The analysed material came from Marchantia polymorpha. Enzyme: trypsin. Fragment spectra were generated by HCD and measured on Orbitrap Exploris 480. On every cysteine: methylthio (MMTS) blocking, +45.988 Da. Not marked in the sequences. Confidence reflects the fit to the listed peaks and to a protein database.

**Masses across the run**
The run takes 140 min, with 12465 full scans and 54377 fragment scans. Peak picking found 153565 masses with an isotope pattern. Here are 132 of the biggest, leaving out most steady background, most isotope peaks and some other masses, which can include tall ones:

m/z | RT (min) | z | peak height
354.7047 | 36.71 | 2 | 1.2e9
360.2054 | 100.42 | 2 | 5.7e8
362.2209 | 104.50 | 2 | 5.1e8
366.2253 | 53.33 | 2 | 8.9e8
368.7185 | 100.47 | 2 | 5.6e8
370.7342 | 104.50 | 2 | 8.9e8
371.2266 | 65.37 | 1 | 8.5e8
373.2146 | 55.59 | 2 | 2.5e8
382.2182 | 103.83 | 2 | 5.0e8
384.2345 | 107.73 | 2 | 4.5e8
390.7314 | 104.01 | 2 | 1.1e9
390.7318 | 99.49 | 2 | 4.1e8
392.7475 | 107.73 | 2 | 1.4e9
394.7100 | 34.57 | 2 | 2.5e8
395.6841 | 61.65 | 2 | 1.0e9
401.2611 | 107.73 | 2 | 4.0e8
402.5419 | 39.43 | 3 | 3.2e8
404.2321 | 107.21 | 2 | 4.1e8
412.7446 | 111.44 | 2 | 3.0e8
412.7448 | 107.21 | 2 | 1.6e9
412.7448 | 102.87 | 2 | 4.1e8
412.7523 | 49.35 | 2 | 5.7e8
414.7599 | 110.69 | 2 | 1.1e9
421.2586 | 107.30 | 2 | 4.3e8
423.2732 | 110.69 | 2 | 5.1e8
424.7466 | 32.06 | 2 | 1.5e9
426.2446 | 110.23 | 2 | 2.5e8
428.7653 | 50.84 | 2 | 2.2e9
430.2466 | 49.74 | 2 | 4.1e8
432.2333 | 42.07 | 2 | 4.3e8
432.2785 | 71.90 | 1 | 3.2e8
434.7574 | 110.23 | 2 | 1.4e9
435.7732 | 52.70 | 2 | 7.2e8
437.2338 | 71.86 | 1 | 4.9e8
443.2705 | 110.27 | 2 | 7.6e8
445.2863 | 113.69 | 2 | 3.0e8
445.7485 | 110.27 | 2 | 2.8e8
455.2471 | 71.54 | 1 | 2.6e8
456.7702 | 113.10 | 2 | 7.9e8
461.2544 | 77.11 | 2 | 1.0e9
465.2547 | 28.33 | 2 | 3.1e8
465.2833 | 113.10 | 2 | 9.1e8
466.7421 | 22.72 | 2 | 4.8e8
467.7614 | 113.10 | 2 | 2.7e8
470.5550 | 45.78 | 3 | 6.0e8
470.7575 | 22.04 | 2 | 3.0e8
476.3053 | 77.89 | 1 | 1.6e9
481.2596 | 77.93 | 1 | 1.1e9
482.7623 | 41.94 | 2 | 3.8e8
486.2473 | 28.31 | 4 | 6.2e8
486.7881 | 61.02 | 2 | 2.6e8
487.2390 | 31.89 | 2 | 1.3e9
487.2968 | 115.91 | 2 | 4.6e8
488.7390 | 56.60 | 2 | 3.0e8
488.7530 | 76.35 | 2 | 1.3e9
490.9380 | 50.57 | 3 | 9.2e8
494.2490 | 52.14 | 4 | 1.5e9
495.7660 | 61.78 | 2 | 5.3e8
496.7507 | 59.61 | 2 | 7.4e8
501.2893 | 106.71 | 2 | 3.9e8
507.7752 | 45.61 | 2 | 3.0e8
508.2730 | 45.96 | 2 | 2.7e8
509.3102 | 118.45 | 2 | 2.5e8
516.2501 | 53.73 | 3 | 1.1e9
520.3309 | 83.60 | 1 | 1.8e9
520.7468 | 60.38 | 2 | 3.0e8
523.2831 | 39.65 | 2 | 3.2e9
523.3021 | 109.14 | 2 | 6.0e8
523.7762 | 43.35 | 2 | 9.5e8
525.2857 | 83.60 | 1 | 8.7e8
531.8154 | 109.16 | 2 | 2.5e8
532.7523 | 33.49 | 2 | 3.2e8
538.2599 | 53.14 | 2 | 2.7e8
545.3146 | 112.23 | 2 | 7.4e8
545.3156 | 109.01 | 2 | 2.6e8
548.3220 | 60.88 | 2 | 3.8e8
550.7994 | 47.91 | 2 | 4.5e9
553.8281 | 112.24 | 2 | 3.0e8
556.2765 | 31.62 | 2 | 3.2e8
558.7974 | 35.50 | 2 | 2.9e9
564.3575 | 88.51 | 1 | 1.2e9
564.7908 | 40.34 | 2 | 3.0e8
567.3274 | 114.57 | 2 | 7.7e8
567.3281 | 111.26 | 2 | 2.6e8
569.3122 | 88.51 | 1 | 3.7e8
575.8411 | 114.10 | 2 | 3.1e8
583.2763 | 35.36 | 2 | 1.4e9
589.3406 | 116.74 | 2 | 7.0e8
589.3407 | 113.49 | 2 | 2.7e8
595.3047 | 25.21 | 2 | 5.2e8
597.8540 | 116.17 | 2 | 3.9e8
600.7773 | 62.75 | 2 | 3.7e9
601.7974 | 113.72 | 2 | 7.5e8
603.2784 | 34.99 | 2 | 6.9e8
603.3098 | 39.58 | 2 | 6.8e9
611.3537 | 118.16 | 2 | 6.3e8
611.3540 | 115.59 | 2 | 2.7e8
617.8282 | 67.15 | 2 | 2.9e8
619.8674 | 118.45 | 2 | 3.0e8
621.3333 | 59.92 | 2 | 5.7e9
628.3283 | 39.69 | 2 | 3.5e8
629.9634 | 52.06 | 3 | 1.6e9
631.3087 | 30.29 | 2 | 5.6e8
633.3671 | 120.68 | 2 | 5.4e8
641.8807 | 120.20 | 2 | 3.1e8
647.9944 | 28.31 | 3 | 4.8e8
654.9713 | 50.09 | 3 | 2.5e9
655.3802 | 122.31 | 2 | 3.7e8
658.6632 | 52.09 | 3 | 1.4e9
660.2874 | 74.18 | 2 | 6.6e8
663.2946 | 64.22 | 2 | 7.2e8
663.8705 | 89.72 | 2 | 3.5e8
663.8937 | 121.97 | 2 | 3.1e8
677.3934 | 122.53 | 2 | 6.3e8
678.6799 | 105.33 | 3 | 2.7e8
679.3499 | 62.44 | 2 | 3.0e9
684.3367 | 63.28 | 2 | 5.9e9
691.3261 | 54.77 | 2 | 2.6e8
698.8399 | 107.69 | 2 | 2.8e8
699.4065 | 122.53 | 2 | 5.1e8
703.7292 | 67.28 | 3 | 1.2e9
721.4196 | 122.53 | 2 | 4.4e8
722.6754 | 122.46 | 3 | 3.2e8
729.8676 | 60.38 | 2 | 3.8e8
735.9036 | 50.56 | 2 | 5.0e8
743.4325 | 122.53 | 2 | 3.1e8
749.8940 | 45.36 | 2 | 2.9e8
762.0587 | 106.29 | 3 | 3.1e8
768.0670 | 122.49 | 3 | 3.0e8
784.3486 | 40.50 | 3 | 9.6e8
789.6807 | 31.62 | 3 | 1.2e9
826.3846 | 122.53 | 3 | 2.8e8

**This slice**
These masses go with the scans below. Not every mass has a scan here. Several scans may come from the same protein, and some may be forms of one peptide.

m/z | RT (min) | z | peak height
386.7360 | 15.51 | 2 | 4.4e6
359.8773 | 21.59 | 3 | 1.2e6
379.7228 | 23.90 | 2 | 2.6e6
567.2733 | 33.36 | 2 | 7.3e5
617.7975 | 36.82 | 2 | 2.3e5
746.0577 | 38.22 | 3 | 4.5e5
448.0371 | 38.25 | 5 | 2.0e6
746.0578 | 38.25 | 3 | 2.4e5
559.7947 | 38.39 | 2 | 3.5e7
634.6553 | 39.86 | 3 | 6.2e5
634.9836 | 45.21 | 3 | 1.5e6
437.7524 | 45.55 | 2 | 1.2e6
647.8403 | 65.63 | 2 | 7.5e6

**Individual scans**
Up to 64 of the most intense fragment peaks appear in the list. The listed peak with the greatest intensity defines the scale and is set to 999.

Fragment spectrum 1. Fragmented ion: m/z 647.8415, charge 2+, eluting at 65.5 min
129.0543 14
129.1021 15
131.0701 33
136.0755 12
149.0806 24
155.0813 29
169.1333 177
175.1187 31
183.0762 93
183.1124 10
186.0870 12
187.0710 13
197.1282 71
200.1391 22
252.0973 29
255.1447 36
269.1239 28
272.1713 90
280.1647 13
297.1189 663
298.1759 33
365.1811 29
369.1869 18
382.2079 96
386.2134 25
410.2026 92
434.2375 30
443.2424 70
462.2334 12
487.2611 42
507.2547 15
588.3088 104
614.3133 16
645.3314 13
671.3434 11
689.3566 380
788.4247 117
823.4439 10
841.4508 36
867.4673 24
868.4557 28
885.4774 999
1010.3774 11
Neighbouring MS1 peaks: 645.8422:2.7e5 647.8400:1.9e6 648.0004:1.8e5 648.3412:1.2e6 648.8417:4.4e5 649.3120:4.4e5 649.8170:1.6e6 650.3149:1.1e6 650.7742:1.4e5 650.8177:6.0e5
Peak labels:
| m/z | ion |
|---|---|
| 175.1187 | y1 +R |
| 272.1713 | y2 +P |
| 386.2134 | y3 +N |
| 487.2611 | y4 +T |
| 588.3088 | y5 +T |
| 689.3566 | y6 +T |
| 788.4247 | y7 +V |
| 885.4774 | y8 +P |
| 443.2424 | y8²⁺ |
| 183.0762 | b2 +(pyro)-QA |
| 297.1189 | b3 +N |
| 410.2026 | b4 +L |
| 507.2547 | b5 +P |
| 255.1447 | y2-NH3 |
| 369.1869 | y3-NH3 |
| 671.3434 | y6-H2O |
| 867.4673 | y8-H2O |
| 868.4557 | y8-NH3 |
| 434.2375 | y8-H2O²⁺ |
| 155.0813 | a2 |
| 269.1239 | a3 |
| 382.2079 | a4 |
| 169.1333 | internal PV-CO |
| 186.0870 | internal AN |
| 197.1282 | internal PV |
| 280.1647 | internal PVT-H2O |
| 298.1759 | internal PVT |
| 614.3133 | internal PVTTTN |
Match: (pyro)-QANLPVTTTNPR - 0.99
Source protein: Protein kinase domain-containing protein (Mp_3g16650, A0AAF6B1J6)

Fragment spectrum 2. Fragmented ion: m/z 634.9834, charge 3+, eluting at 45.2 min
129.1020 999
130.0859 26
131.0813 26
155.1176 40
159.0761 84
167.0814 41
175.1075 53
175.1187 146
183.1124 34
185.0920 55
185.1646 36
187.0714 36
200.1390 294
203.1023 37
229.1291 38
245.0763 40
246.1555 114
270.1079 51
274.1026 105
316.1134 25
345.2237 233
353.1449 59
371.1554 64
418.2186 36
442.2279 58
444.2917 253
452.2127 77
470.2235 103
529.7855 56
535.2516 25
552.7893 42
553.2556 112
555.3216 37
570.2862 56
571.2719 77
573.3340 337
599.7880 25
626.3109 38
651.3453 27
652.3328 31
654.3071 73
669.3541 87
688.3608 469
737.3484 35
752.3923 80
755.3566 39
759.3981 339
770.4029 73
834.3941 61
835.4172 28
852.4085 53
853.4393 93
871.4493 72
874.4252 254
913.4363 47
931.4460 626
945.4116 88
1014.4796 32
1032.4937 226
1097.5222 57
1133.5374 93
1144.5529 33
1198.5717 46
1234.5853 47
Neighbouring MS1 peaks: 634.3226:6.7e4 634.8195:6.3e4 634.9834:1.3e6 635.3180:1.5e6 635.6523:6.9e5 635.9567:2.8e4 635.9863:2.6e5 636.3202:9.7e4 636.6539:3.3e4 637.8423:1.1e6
Peak labels:
| m/z | ion |
|---|---|
| 175.1187 | y1 +R |
| 246.1555 | y2 +A |
| 345.2237 | y3 +V |
| 444.2917 | y4 +V |
| 573.3340 | y5 +E |
| 688.3608 | y6 +D |
| 759.3981 | y7 +A |
| 874.4252 | y8 +D |
| 931.4460 | y9 +G |
| 1032.4937 | y10 +T |
| 1133.5374 | y11 +T |
| 1234.5853 | y12 +T |
| 852.4085 | y17²⁺ |
| 200.1390 | b2 +AK |
| 570.2862 | b6 |
| 669.3541 | b7 +V |
| 770.4029 | b8 +T |
| 871.4493 | b9 +T |
| 1144.5529 | b12 +TGD |
| 229.1291 | y2-NH3 |
| 555.3216 | y5-H2O |
| 913.4363 | y9-H2O |
| 1014.4796 | y10-H2O |
| 183.1124 | b2-NH3 |
| 452.2127 | b5-NH3 |
| 553.2556 | b6-NH3 |
| 651.3453 | b7-H2O |
| 652.3328 | b7-NH3 |
| 752.3923 | b8-H2O |
| 853.4393 | b9-H2O |
| 131.0813 | internal GT-CO |
| 159.0761 | internal GT |
| 175.1075 | internal TT-CO |
| 185.0920 | internal TT-H2O |
| 187.0714 | internal DA |
| 203.1023 | internal TT |
| 245.0763 | internal DE |
| 270.1079 | internal PN(deam)G |
| 274.1026 | internal N(deam)GT |
| 316.1134 | internal ADE |
| 371.1554 | internal PN(deam)GT |
| 470.2235 | internal PN(deam)GTV |
| 571.2719 | internal PN(deam)GTVT |
Match: AKPN(deam)GTVTTTGDADEVVAR - 0.90
Source protein: Protein kinase domain-containing protein (Mp_3g16650, A0AAF6B1J6)

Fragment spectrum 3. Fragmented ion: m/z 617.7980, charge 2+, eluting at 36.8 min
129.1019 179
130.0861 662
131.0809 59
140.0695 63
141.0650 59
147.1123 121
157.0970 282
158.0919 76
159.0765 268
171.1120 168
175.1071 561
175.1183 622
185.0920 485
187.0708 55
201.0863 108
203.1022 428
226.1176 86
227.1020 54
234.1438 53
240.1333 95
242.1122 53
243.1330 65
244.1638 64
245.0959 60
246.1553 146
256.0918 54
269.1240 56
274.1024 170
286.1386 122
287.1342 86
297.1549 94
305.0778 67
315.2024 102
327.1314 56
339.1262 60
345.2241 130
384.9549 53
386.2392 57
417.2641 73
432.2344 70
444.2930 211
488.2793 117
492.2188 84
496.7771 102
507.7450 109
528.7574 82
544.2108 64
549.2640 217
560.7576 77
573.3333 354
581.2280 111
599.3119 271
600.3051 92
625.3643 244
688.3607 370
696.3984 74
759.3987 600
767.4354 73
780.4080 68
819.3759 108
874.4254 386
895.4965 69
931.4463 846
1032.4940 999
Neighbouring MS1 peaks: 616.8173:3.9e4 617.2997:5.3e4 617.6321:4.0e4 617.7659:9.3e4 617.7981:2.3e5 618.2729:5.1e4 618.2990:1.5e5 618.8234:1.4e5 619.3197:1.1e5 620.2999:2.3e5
Against scan 2, this peptide measures about 668.35 Da lighter. The peaks in common include scan 2's y3, y4, y5, y6, y7, y8, y9 and y10. Shifted by that mass: scan 2's b9 to 203.1022 (b2 here).
Peak labels:
| m/z | ion |
|---|---|
| 175.1183 | y1 +R |
| 246.1553 | y2 +A |
| 345.2241 | y3 +V |
| 444.2930 | y4 +V |
| 573.3333 | y5 +E |
| 688.3607 | y6 +D |
| 759.3987 | y7 +A |
| 874.4254 | y8 +D |
| 931.4463 | y9 +G |
| 1032.4940 | y10 +T |
| 203.1022 | b2 +TT |
| 158.0919 | y1-NH3 |
| 507.7450 | y10-H2O²⁺ |
| 185.0920 | b2-H2O |
| 286.1386 | b3-H2O |
| 175.1071 | a2 |
| 131.0809 | internal TG-CO |
| 141.0650 | internal TG-H2O |
| 159.0765 | internal TG |
| 171.1120 | internal VA |
| 187.0708 | internal DA |
| 256.0918 | internal TGD-H2O |
| 274.1024 | internal TGD |
Match: TTTGDADEVVAR - 0.99
Source protein: Protein kinase domain-containing protein (Mp_3g16650, A0AAF6B1J6)

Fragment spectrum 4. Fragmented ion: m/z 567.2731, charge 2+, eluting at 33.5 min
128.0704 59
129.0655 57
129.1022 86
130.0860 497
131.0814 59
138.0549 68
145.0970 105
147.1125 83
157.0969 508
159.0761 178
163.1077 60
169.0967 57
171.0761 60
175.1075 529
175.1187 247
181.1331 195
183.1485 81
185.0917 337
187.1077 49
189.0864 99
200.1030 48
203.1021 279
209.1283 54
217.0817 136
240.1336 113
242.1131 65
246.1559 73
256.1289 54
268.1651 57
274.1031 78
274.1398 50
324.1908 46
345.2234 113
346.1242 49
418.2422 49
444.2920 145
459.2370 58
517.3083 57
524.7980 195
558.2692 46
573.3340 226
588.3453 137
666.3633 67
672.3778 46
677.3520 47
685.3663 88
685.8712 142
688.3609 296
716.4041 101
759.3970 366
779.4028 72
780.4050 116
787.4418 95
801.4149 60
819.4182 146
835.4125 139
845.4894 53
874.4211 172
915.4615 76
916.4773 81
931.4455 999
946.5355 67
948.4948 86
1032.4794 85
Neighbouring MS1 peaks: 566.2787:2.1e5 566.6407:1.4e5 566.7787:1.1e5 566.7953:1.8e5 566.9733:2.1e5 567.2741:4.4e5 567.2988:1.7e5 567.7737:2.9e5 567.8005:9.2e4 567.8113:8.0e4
Against scan 3, this peptide measures about 101.05 Da lighter. The peaks in common include scan 3's y2, y3, y4, y5, y6, y7, y8 and y9.
Peak labels:
| m/z | ion |
|---|---|
| 175.1187 | y1 +R |
| 246.1559 | y2 +A |
| 345.2234 | y3 +V |
| 444.2920 | y4 +V |
| 573.3340 | y5 +E |
| 688.3609 | y6 +D |
| 759.3970 | y7 +A |
| 874.4211 | y8 +D |
| 931.4455 | y9 +G |
| 203.1021 | b2 +TT |
| 185.0917 | b2-H2O |
| 242.1131 | b3-H2O |
| 175.1075 | a2 |
| 558.2692 | precursor-H2O²⁺ |
| 131.0814 | internal TG-CO |
| 159.0761 | internal TG |
| 274.1031 | internal TGD |
Match: TTGDADEVVAR - 0.99
Source protein: Protein kinase domain-containing protein (Mp_3g16650, A0AAF6B1J6)

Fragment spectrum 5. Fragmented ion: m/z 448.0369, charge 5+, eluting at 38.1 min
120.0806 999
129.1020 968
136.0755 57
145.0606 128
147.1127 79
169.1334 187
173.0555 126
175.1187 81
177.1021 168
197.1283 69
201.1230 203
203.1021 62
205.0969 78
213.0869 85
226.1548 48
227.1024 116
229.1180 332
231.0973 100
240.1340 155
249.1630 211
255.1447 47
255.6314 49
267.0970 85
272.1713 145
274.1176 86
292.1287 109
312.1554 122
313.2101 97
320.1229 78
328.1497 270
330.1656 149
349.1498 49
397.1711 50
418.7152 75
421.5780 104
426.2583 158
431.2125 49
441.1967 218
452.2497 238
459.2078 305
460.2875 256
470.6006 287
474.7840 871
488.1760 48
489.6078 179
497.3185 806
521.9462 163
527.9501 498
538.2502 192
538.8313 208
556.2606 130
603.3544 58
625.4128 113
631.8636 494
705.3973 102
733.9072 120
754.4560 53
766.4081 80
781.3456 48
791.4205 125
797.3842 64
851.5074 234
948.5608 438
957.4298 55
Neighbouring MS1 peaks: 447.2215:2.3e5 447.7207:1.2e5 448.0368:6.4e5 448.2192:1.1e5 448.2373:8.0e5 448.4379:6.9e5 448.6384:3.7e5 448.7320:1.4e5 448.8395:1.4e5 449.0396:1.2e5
Peak labels:
| m/z | ion |
|---|---|
| 175.1187 | y1 +R |
| 272.1713 | y2 +P |
| 497.3185 | y4 +PK |
| 249.1630 | y4²⁺ |
| 625.4128 | y5 +K |
| 313.2101 | y5²⁺ |
| 754.4560 | y6 +E |
| 851.5074 | y7 +P |
| 426.2583 | y7²⁺ |
| 948.5608 | y8 +P |
| 474.7840 | y8²⁺ |
| 538.8313 | y9²⁺ +K |
| 603.3544 | y10²⁺ +E |
| 631.8636 | y11²⁺ +G |
| 421.5780 | y11³⁺ |
| 705.3973 | y12²⁺ +F |
| 470.6006 | y12³⁺ |
| 733.9072 | y13²⁺ +G |
| 489.6078 | y13³⁺ |
| 791.4205 | y14²⁺ +N(deam) |
| 527.9501 | y14³⁺ |
| 229.1180 | b2 +VE |
| 330.1656 | b3 +T |
| 459.2078 | b4 +E |
| 556.2606 | b5 +P |
| 255.1447 | y2-NH3 |
| 312.1554 | b3-H2O |
| 441.1967 | b4-H2O |
| 538.2502 | b5-H2O |
| 201.1230 | a2 |
| 431.2125 | a4 |
| 145.0606 | internal N(deam)G-CO |
| 169.1334 | internal PV-CO |
| 173.0555 | internal N(deam)G |
| 177.1021 | internal GF-CO |
| 197.1283 | internal PV |
| 203.1021 | internal ET-CO |
| 205.0969 | internal GF |
| 213.0869 | internal ET-H2O |
| 226.1548 | internal KP |
| 227.1024 | internal EP |
| 231.0973 | internal ET |
| 320.1229 | internal N(deam)GF |
| 328.1497 | internal TEP |
| 452.2497 | internal EKPP |
| 120.0806 | imm. F |
Match: VETEPVN(deam)GFGEKPPEKPKPR - 0.99
Source protein: Protein kinase domain-containing protein (Mp_3g16650, A0AAF6B1J6)

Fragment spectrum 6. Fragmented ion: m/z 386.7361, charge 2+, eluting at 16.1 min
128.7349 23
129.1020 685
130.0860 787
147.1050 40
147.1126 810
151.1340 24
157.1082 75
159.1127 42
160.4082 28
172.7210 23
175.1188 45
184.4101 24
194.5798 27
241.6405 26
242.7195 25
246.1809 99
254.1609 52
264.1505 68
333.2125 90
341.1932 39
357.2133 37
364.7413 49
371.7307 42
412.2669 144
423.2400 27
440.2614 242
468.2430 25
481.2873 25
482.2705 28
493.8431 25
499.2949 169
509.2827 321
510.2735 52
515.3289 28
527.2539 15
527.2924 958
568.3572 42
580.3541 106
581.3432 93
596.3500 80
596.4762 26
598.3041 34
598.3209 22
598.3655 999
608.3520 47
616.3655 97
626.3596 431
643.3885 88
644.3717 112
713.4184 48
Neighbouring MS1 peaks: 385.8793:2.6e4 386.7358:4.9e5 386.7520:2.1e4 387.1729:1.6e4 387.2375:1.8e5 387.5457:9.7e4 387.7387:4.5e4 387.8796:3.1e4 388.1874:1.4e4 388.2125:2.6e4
Peak labels:
| m/z | ion |
|---|---|
| 147.1126 | y1 +K |
| 246.1809 | y2 +V |
| 333.2125 | y3 +S |
| 616.3655 | y6 +PSV |
| 254.1609 | b2 +RP |
| 341.1932 | b3 +S |
| 440.2614 | b4 +V |
| 527.2924 | b5 +S |
| 264.1505 | b5²⁺ |
| 626.3596 | b6 +V |
| 129.1020 | y1-H2O |
| 130.0860 | y1-NH3 |
| 509.2827 | b5-H2O |
| 608.3520 | b6-H2O |
| 412.2669 | a4 |
| 499.2949 | a5 |
| 598.3655 | a6 |
Match: RPSVSVK - 0.99
Source protein: Protein kinase domain-containing protein (Mp_3g16650, A0AAF6B1J6)

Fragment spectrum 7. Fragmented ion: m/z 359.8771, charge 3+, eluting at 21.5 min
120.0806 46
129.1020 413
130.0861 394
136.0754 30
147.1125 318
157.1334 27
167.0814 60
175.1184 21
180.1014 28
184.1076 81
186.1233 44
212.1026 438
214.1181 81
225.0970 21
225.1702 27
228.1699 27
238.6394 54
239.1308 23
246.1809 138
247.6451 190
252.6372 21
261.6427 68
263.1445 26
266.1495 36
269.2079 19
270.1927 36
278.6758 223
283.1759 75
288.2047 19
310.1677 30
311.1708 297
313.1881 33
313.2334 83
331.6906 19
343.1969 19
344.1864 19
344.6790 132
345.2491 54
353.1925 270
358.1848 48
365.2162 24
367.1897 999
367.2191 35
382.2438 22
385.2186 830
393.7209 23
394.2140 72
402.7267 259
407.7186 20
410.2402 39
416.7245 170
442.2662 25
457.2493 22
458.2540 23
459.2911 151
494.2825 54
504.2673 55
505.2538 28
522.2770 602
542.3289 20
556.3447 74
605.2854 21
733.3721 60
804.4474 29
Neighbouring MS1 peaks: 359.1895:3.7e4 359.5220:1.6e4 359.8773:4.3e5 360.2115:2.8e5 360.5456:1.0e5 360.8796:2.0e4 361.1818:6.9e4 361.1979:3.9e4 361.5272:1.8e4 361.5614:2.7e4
Peak labels:
| m/z | ion |
|---|---|
| 147.1125 | y1 +K |
| 246.1809 | y2 +V |
| 345.2491 | y3 +V |
| 459.2911 | y4 +N |
| 556.3447 | y5 +P |
| 278.6758 | y5²⁺ |
| 270.1927 | b2 +RL |
| 385.2186 | b3 +D |
| 522.2770 | b4 +H |
| 261.6427 | b4²⁺ |
| 310.1677 | b5²⁺ +P |
| 733.3721 | b6 +N |
| 367.1897 | b6²⁺ |
| 416.7245 | b7²⁺ +V |
| 129.1020 | y1-H2O |
| 130.0861 | y1-NH3 |
| 228.1699 | y2-H2O |
| 442.2662 | y4-NH3 |
| 184.1076 | b3-H2O²⁺ |
| 504.2673 | b4-H2O |
| 505.2538 | b4-NH3 |
| 252.6372 | b4-H2O²⁺ |
| 358.1848 | b6-H2O²⁺ |
| 407.7186 | b7-H2O²⁺ |
| 457.2493 | b8-H2O²⁺ |
| 494.2825 | a4 |
| 186.1233 | internal NV-CO |
| 212.1026 | internal PN |
| 214.1181 | internal NV |
| 311.1708 | internal PNV |
| 313.1881 | internal NVV |
| 410.2402 | internal PNVV |
Match: RLDHPNVVK - 0.99
Source protein: Protein kinase domain-containing protein (Mp_3g16650, A0AAF6B1J6)

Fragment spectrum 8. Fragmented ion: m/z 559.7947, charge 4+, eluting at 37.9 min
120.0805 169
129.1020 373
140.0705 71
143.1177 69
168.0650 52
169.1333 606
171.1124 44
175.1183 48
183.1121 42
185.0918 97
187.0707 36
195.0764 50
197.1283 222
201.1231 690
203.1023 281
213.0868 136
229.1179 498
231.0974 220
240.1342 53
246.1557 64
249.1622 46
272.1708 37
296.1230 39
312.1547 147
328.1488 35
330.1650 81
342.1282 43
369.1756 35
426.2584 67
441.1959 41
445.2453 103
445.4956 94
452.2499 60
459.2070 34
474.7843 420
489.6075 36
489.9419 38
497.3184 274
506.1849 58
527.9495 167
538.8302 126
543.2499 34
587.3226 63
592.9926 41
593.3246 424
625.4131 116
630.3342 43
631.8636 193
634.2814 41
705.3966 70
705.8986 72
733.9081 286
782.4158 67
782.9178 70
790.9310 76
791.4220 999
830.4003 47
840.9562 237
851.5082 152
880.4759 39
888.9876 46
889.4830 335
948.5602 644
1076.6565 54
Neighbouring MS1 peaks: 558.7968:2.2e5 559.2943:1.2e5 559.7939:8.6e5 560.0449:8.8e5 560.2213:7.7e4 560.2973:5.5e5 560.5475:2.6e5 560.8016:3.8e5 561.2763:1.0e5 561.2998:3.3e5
The same neutral mass as scan 5, in a different charge state and at about the same time. Recurring here: scan 5's y8²⁺, y9²⁺, y11²⁺, y12²⁺, y13²⁺, y13³⁺, y14²⁺ and y14³⁺.
Peak labels:
| m/z | ion |
|---|---|
| 175.1183 | y1 +R |
| 272.1708 | y2 +P |
| 497.3184 | y4 +PK |
| 249.1622 | y4²⁺ |
| 625.4131 | y5 +K |
| 851.5082 | y7 +PE |
| 426.2584 | y7²⁺ |
| 948.5602 | y8 +P |
| 474.7843 | y8²⁺ |
| 1076.6565 | y9 +K |
| 538.8302 | y9²⁺ |
| 631.8636 | y11²⁺ +GE |
| 705.3966 | y12²⁺ +F |
| 733.9081 | y13²⁺ +G |
| 489.6075 | y13³⁺ |
| 791.4220 | y14²⁺ +N(deam) |
| 527.9495 | y14³⁺ |
| 840.9562 | y15²⁺ +V |
| 889.4830 | y16²⁺ +P |
| 593.3246 | y16³⁺ |
| 229.1179 | b2 +VE |
| 330.1650 | b3 +T |
| 459.2070 | b4 +E |
| 782.4158 | y14-H2O²⁺ |
| 880.4759 | y16-H2O²⁺ |
| 312.1547 | b3-H2O |
| 441.1959 | b4-H2O |
| 201.1231 | a2 |
| 169.1333 | internal PV-CO |
| 187.0707 | internal GE |
| 197.1283 | internal PV |
| 203.1023 | internal ET-CO |
| 213.0868 | internal ET-H2O |
| 231.0974 | internal ET |
| 328.1488 | internal TEP |
| 369.1756 | internal PVN(deam)G |
| 452.2499 | internal EKPP |
| 120.0805 | imm. F |
| 489.9419 | y13³⁺ iso1 |
| 705.8986 | y12²⁺ iso1 |
| 782.9178 | y14-H2O²⁺ iso1 |
Match: VETEPVN(deam)GFGEKPPEKPKPR - 0.98
Source protein: Protein kinase domain-containing protein (Mp_3g16650, A0AAF6B1J6)

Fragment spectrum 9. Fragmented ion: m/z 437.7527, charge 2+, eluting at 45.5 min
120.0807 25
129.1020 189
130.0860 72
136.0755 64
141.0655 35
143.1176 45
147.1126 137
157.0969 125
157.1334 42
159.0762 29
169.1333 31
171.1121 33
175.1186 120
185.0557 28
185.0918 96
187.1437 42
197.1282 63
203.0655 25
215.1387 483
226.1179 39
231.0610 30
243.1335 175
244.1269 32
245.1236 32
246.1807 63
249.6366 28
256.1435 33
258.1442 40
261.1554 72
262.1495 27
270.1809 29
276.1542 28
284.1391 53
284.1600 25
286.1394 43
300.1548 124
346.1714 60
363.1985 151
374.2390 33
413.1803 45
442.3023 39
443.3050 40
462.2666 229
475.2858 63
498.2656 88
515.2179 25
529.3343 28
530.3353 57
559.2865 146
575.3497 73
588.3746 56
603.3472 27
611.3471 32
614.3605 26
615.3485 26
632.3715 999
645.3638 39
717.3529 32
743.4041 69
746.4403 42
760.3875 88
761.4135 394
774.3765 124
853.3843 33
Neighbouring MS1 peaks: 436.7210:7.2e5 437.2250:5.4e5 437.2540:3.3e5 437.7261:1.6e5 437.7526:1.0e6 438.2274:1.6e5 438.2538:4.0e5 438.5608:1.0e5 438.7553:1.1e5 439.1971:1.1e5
Peak labels:
| m/z | ion |
|---|---|
| 175.1186 | y1 +R |
| 262.1495 | y2 +S |
| 363.1985 | y3 +T |
| 462.2666 | y4 +V |
| 575.3497 | y5 +L |
| 632.3715 | y6 +G |
| 761.4135 | y7 +E |
| 243.1335 | b2 +LE |
| 300.1548 | b3 +G |
| 245.1236 | y2-NH3 |
| 346.1714 | y3-NH3 |
| 614.3605 | y6-H2O |
| 615.3485 | y6-NH3 |
| 743.4041 | y7-H2O |
| 215.1387 | a2 |
| 143.1176 | internal GL-CO |
| 171.1121 | internal GL |
| 270.1809 | internal GLV |
Match: LEGLVTSR - 0.99
Source protein: Protein kinase domain-containing protein (Mp_3g16650, A0AAF6B1J6)

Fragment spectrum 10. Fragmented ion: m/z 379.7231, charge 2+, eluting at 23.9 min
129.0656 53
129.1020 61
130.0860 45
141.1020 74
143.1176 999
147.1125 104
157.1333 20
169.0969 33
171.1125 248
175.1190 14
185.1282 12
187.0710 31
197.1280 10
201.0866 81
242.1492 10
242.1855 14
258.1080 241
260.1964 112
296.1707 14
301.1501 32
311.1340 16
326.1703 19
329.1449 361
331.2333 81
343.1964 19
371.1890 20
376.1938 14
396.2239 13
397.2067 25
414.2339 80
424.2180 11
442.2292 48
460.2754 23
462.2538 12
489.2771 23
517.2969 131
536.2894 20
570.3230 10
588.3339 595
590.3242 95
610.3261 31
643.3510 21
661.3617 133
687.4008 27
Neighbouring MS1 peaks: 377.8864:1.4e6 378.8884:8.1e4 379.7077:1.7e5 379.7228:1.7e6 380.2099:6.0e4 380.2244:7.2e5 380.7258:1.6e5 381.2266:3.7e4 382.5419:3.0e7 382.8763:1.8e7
Peak labels:
| m/z | ion |
|---|---|
| 147.1125 | y1 +K |
| 260.1964 | y2 +I |
| 331.2333 | y3 +A |
| 460.2754 | y4 +E |
| 517.2969 | y5 +G |
| 588.3339 | y6 +A |
| 687.4008 | y7 +V |
| 171.1125 | b2 +AV |
| 242.1492 | b3 +A |
| 129.1020 | y1-H2O |
| 130.0860 | y1-NH3 |
| 242.1855 | y2-H2O |
| 570.3230 | y6-H2O |
| 143.1176 | a2 |
| 129.0656 | internal AG |
| 157.1333 | internal AI-CO |
| 185.1282 | internal AI |
| 187.0710 | internal GE |
| 201.0866 | internal EA |
| 258.1080 | internal AGE |
| 329.1449 | internal AGEA |
| 371.1890 | internal GEAI |
Match: AVAGEAIK - 0.99
Source protein: Protein kinase domain-containing protein (Mp_3g16650, A0AAF6B1J6)

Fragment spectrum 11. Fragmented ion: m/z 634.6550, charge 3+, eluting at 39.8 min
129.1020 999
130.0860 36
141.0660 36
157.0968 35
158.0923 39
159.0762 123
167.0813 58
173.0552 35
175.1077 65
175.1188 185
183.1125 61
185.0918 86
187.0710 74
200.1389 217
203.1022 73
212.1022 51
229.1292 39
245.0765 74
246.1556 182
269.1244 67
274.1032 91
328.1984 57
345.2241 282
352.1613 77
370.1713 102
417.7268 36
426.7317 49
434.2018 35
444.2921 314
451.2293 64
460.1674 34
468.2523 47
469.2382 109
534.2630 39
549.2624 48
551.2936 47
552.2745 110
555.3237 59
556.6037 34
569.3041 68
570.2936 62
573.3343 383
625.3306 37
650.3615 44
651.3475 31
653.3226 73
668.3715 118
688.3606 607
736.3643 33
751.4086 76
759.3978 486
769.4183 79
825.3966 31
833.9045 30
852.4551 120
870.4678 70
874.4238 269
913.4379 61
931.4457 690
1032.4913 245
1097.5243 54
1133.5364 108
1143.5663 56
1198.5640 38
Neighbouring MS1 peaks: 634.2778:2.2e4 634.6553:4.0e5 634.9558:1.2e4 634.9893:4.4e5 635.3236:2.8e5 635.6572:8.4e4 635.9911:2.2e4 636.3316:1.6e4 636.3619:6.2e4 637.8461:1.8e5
Relative to scan 2, this peptide measures about 0.99 Da lighter. Recurring here: that scan's y4, y5, y6, y7, y8, y9, y10 and y11. Moved by the same mass: scan 2's b6 to 569.3041, b7 to 668.3715, b8 to 769.4183, b9 to 870.4678, b12 to 1143.5663.
Peak labels:
| m/z | ion |
|---|---|
| 175.1188 | y1 +R |
| 246.1556 | y2 +A |
| 345.2241 | y3 +V |
| 444.2921 | y4 +V |
| 573.3343 | y5 +E |
| 688.3606 | y6 +D |
| 759.3978 | y7 +A |
| 874.4238 | y8 +D |
| 931.4457 | y9 +G |
| 1032.4913 | y10 +T |
| 1133.5364 | y11 +T |
| 200.1389 | b2 +AK |
| 468.2523 | b5 +PNG |
| 569.3041 | b6 +T |
| 668.3715 | b7 +V |
| 769.4183 | b8 +T |
| 870.4678 | b9 +T |
| 1143.5663 | b12 +TGD |
| 158.0923 | y1-NH3 |
| 229.1292 | y2-NH3 |
| 328.1984 | y3-NH3 |
| 555.3237 | y5-H2O |
| 913.4379 | y9-H2O |
| 183.1125 | b2-NH3 |
| 451.2293 | b5-NH3 |
| 551.2936 | b6-H2O |
| 552.2745 | b6-NH3 |
| 650.3615 | b7-H2O |
| 651.3475 | b7-NH3 |
| 751.4086 | b8-H2O |
| 852.4551 | b9-H2O |
| 426.7317 | b9-H2O²⁺ |
| 141.0660 | internal GT-H2O |
| 159.0762 | internal GT |
| 173.0552 | internal GD |
| 175.1077 | internal TT-CO |
| 185.0918 | internal TT-H2O |
| 187.0710 | internal DA |
| 203.1022 | internal TT |
| 212.1022 | internal PN |
| 245.0765 | internal DE |
| 269.1244 | internal PNG |
| 274.1032 | internal TGD |
| 370.1713 | internal PNGT |
| 469.2382 | internal PNGTV |
Match: AKPNGTVTTTGDADEVVAR - 0.95; KAPNGTVTTTGDADEVVAR - 0.05
These differ by one swap of neighbours.
Source protein: Protein kinase domain-containing protein (Mp_3g16650, A0AAF6B1J6)

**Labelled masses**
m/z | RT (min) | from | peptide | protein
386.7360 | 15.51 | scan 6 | RPSVSVK | Protein kinase domain-containing protein (A0AAF6B1J6)
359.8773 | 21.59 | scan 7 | RLDHPNVVK | Protein kinase domain-containing protein (A0AAF6B1J6)
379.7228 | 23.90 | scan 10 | AVAGEAIK | Protein kinase domain-containing protein (A0AAF6B1J6)
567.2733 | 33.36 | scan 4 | TTGDADEVVAR | Protein kinase domain-containing protein (A0AAF6B1J6)
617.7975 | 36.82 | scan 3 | TTTGDADEVVAR | Protein kinase domain-containing protein (A0AAF6B1J6)
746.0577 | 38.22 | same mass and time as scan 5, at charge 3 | VETEPVN(deam)GFGEKPPEKPKPR | Protein kinase domain-containing protein (A0AAF6B1J6)
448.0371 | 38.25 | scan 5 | VETEPVN(deam)GFGEKPPEKPKPR | Protein kinase domain-containing protein (A0AAF6B1J6)
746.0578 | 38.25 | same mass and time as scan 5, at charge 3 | VETEPVN(deam)GFGEKPPEKPKPR | Protein kinase domain-containing protein (A0AAF6B1J6)
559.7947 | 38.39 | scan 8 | VETEPVN(deam)GFGEKPPEKPKPR | Protein kinase domain-containing protein (A0AAF6B1J6)
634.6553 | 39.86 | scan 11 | AKPNGTVTTTGDADEVVAR | Protein kinase domain-containing protein (A0AAF6B1J6)
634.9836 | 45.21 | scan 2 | AKPN(deam)GTVTTTGDADEVVAR | Protein kinase domain-containing protein (A0AAF6B1J6)
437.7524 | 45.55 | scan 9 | LEGLVTSR | Protein kinase domain-containing protein (A0AAF6B1J6)
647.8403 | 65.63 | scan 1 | (pyro)-QANLPVTTTNPR | Protein kinase domain-containing protein (A0AAF6B1J6)

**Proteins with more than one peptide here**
- Scans 1, 2, 3, 4, 5, 6, 7, 8, 9, 10 and 11: 9 peptides of Protein kinase domain-containing protein (Mp_3g16650, A0AAF6B1J6). These scans cover residues 22-33, 38-83, 120-127 and 190-206 of its 848 residues.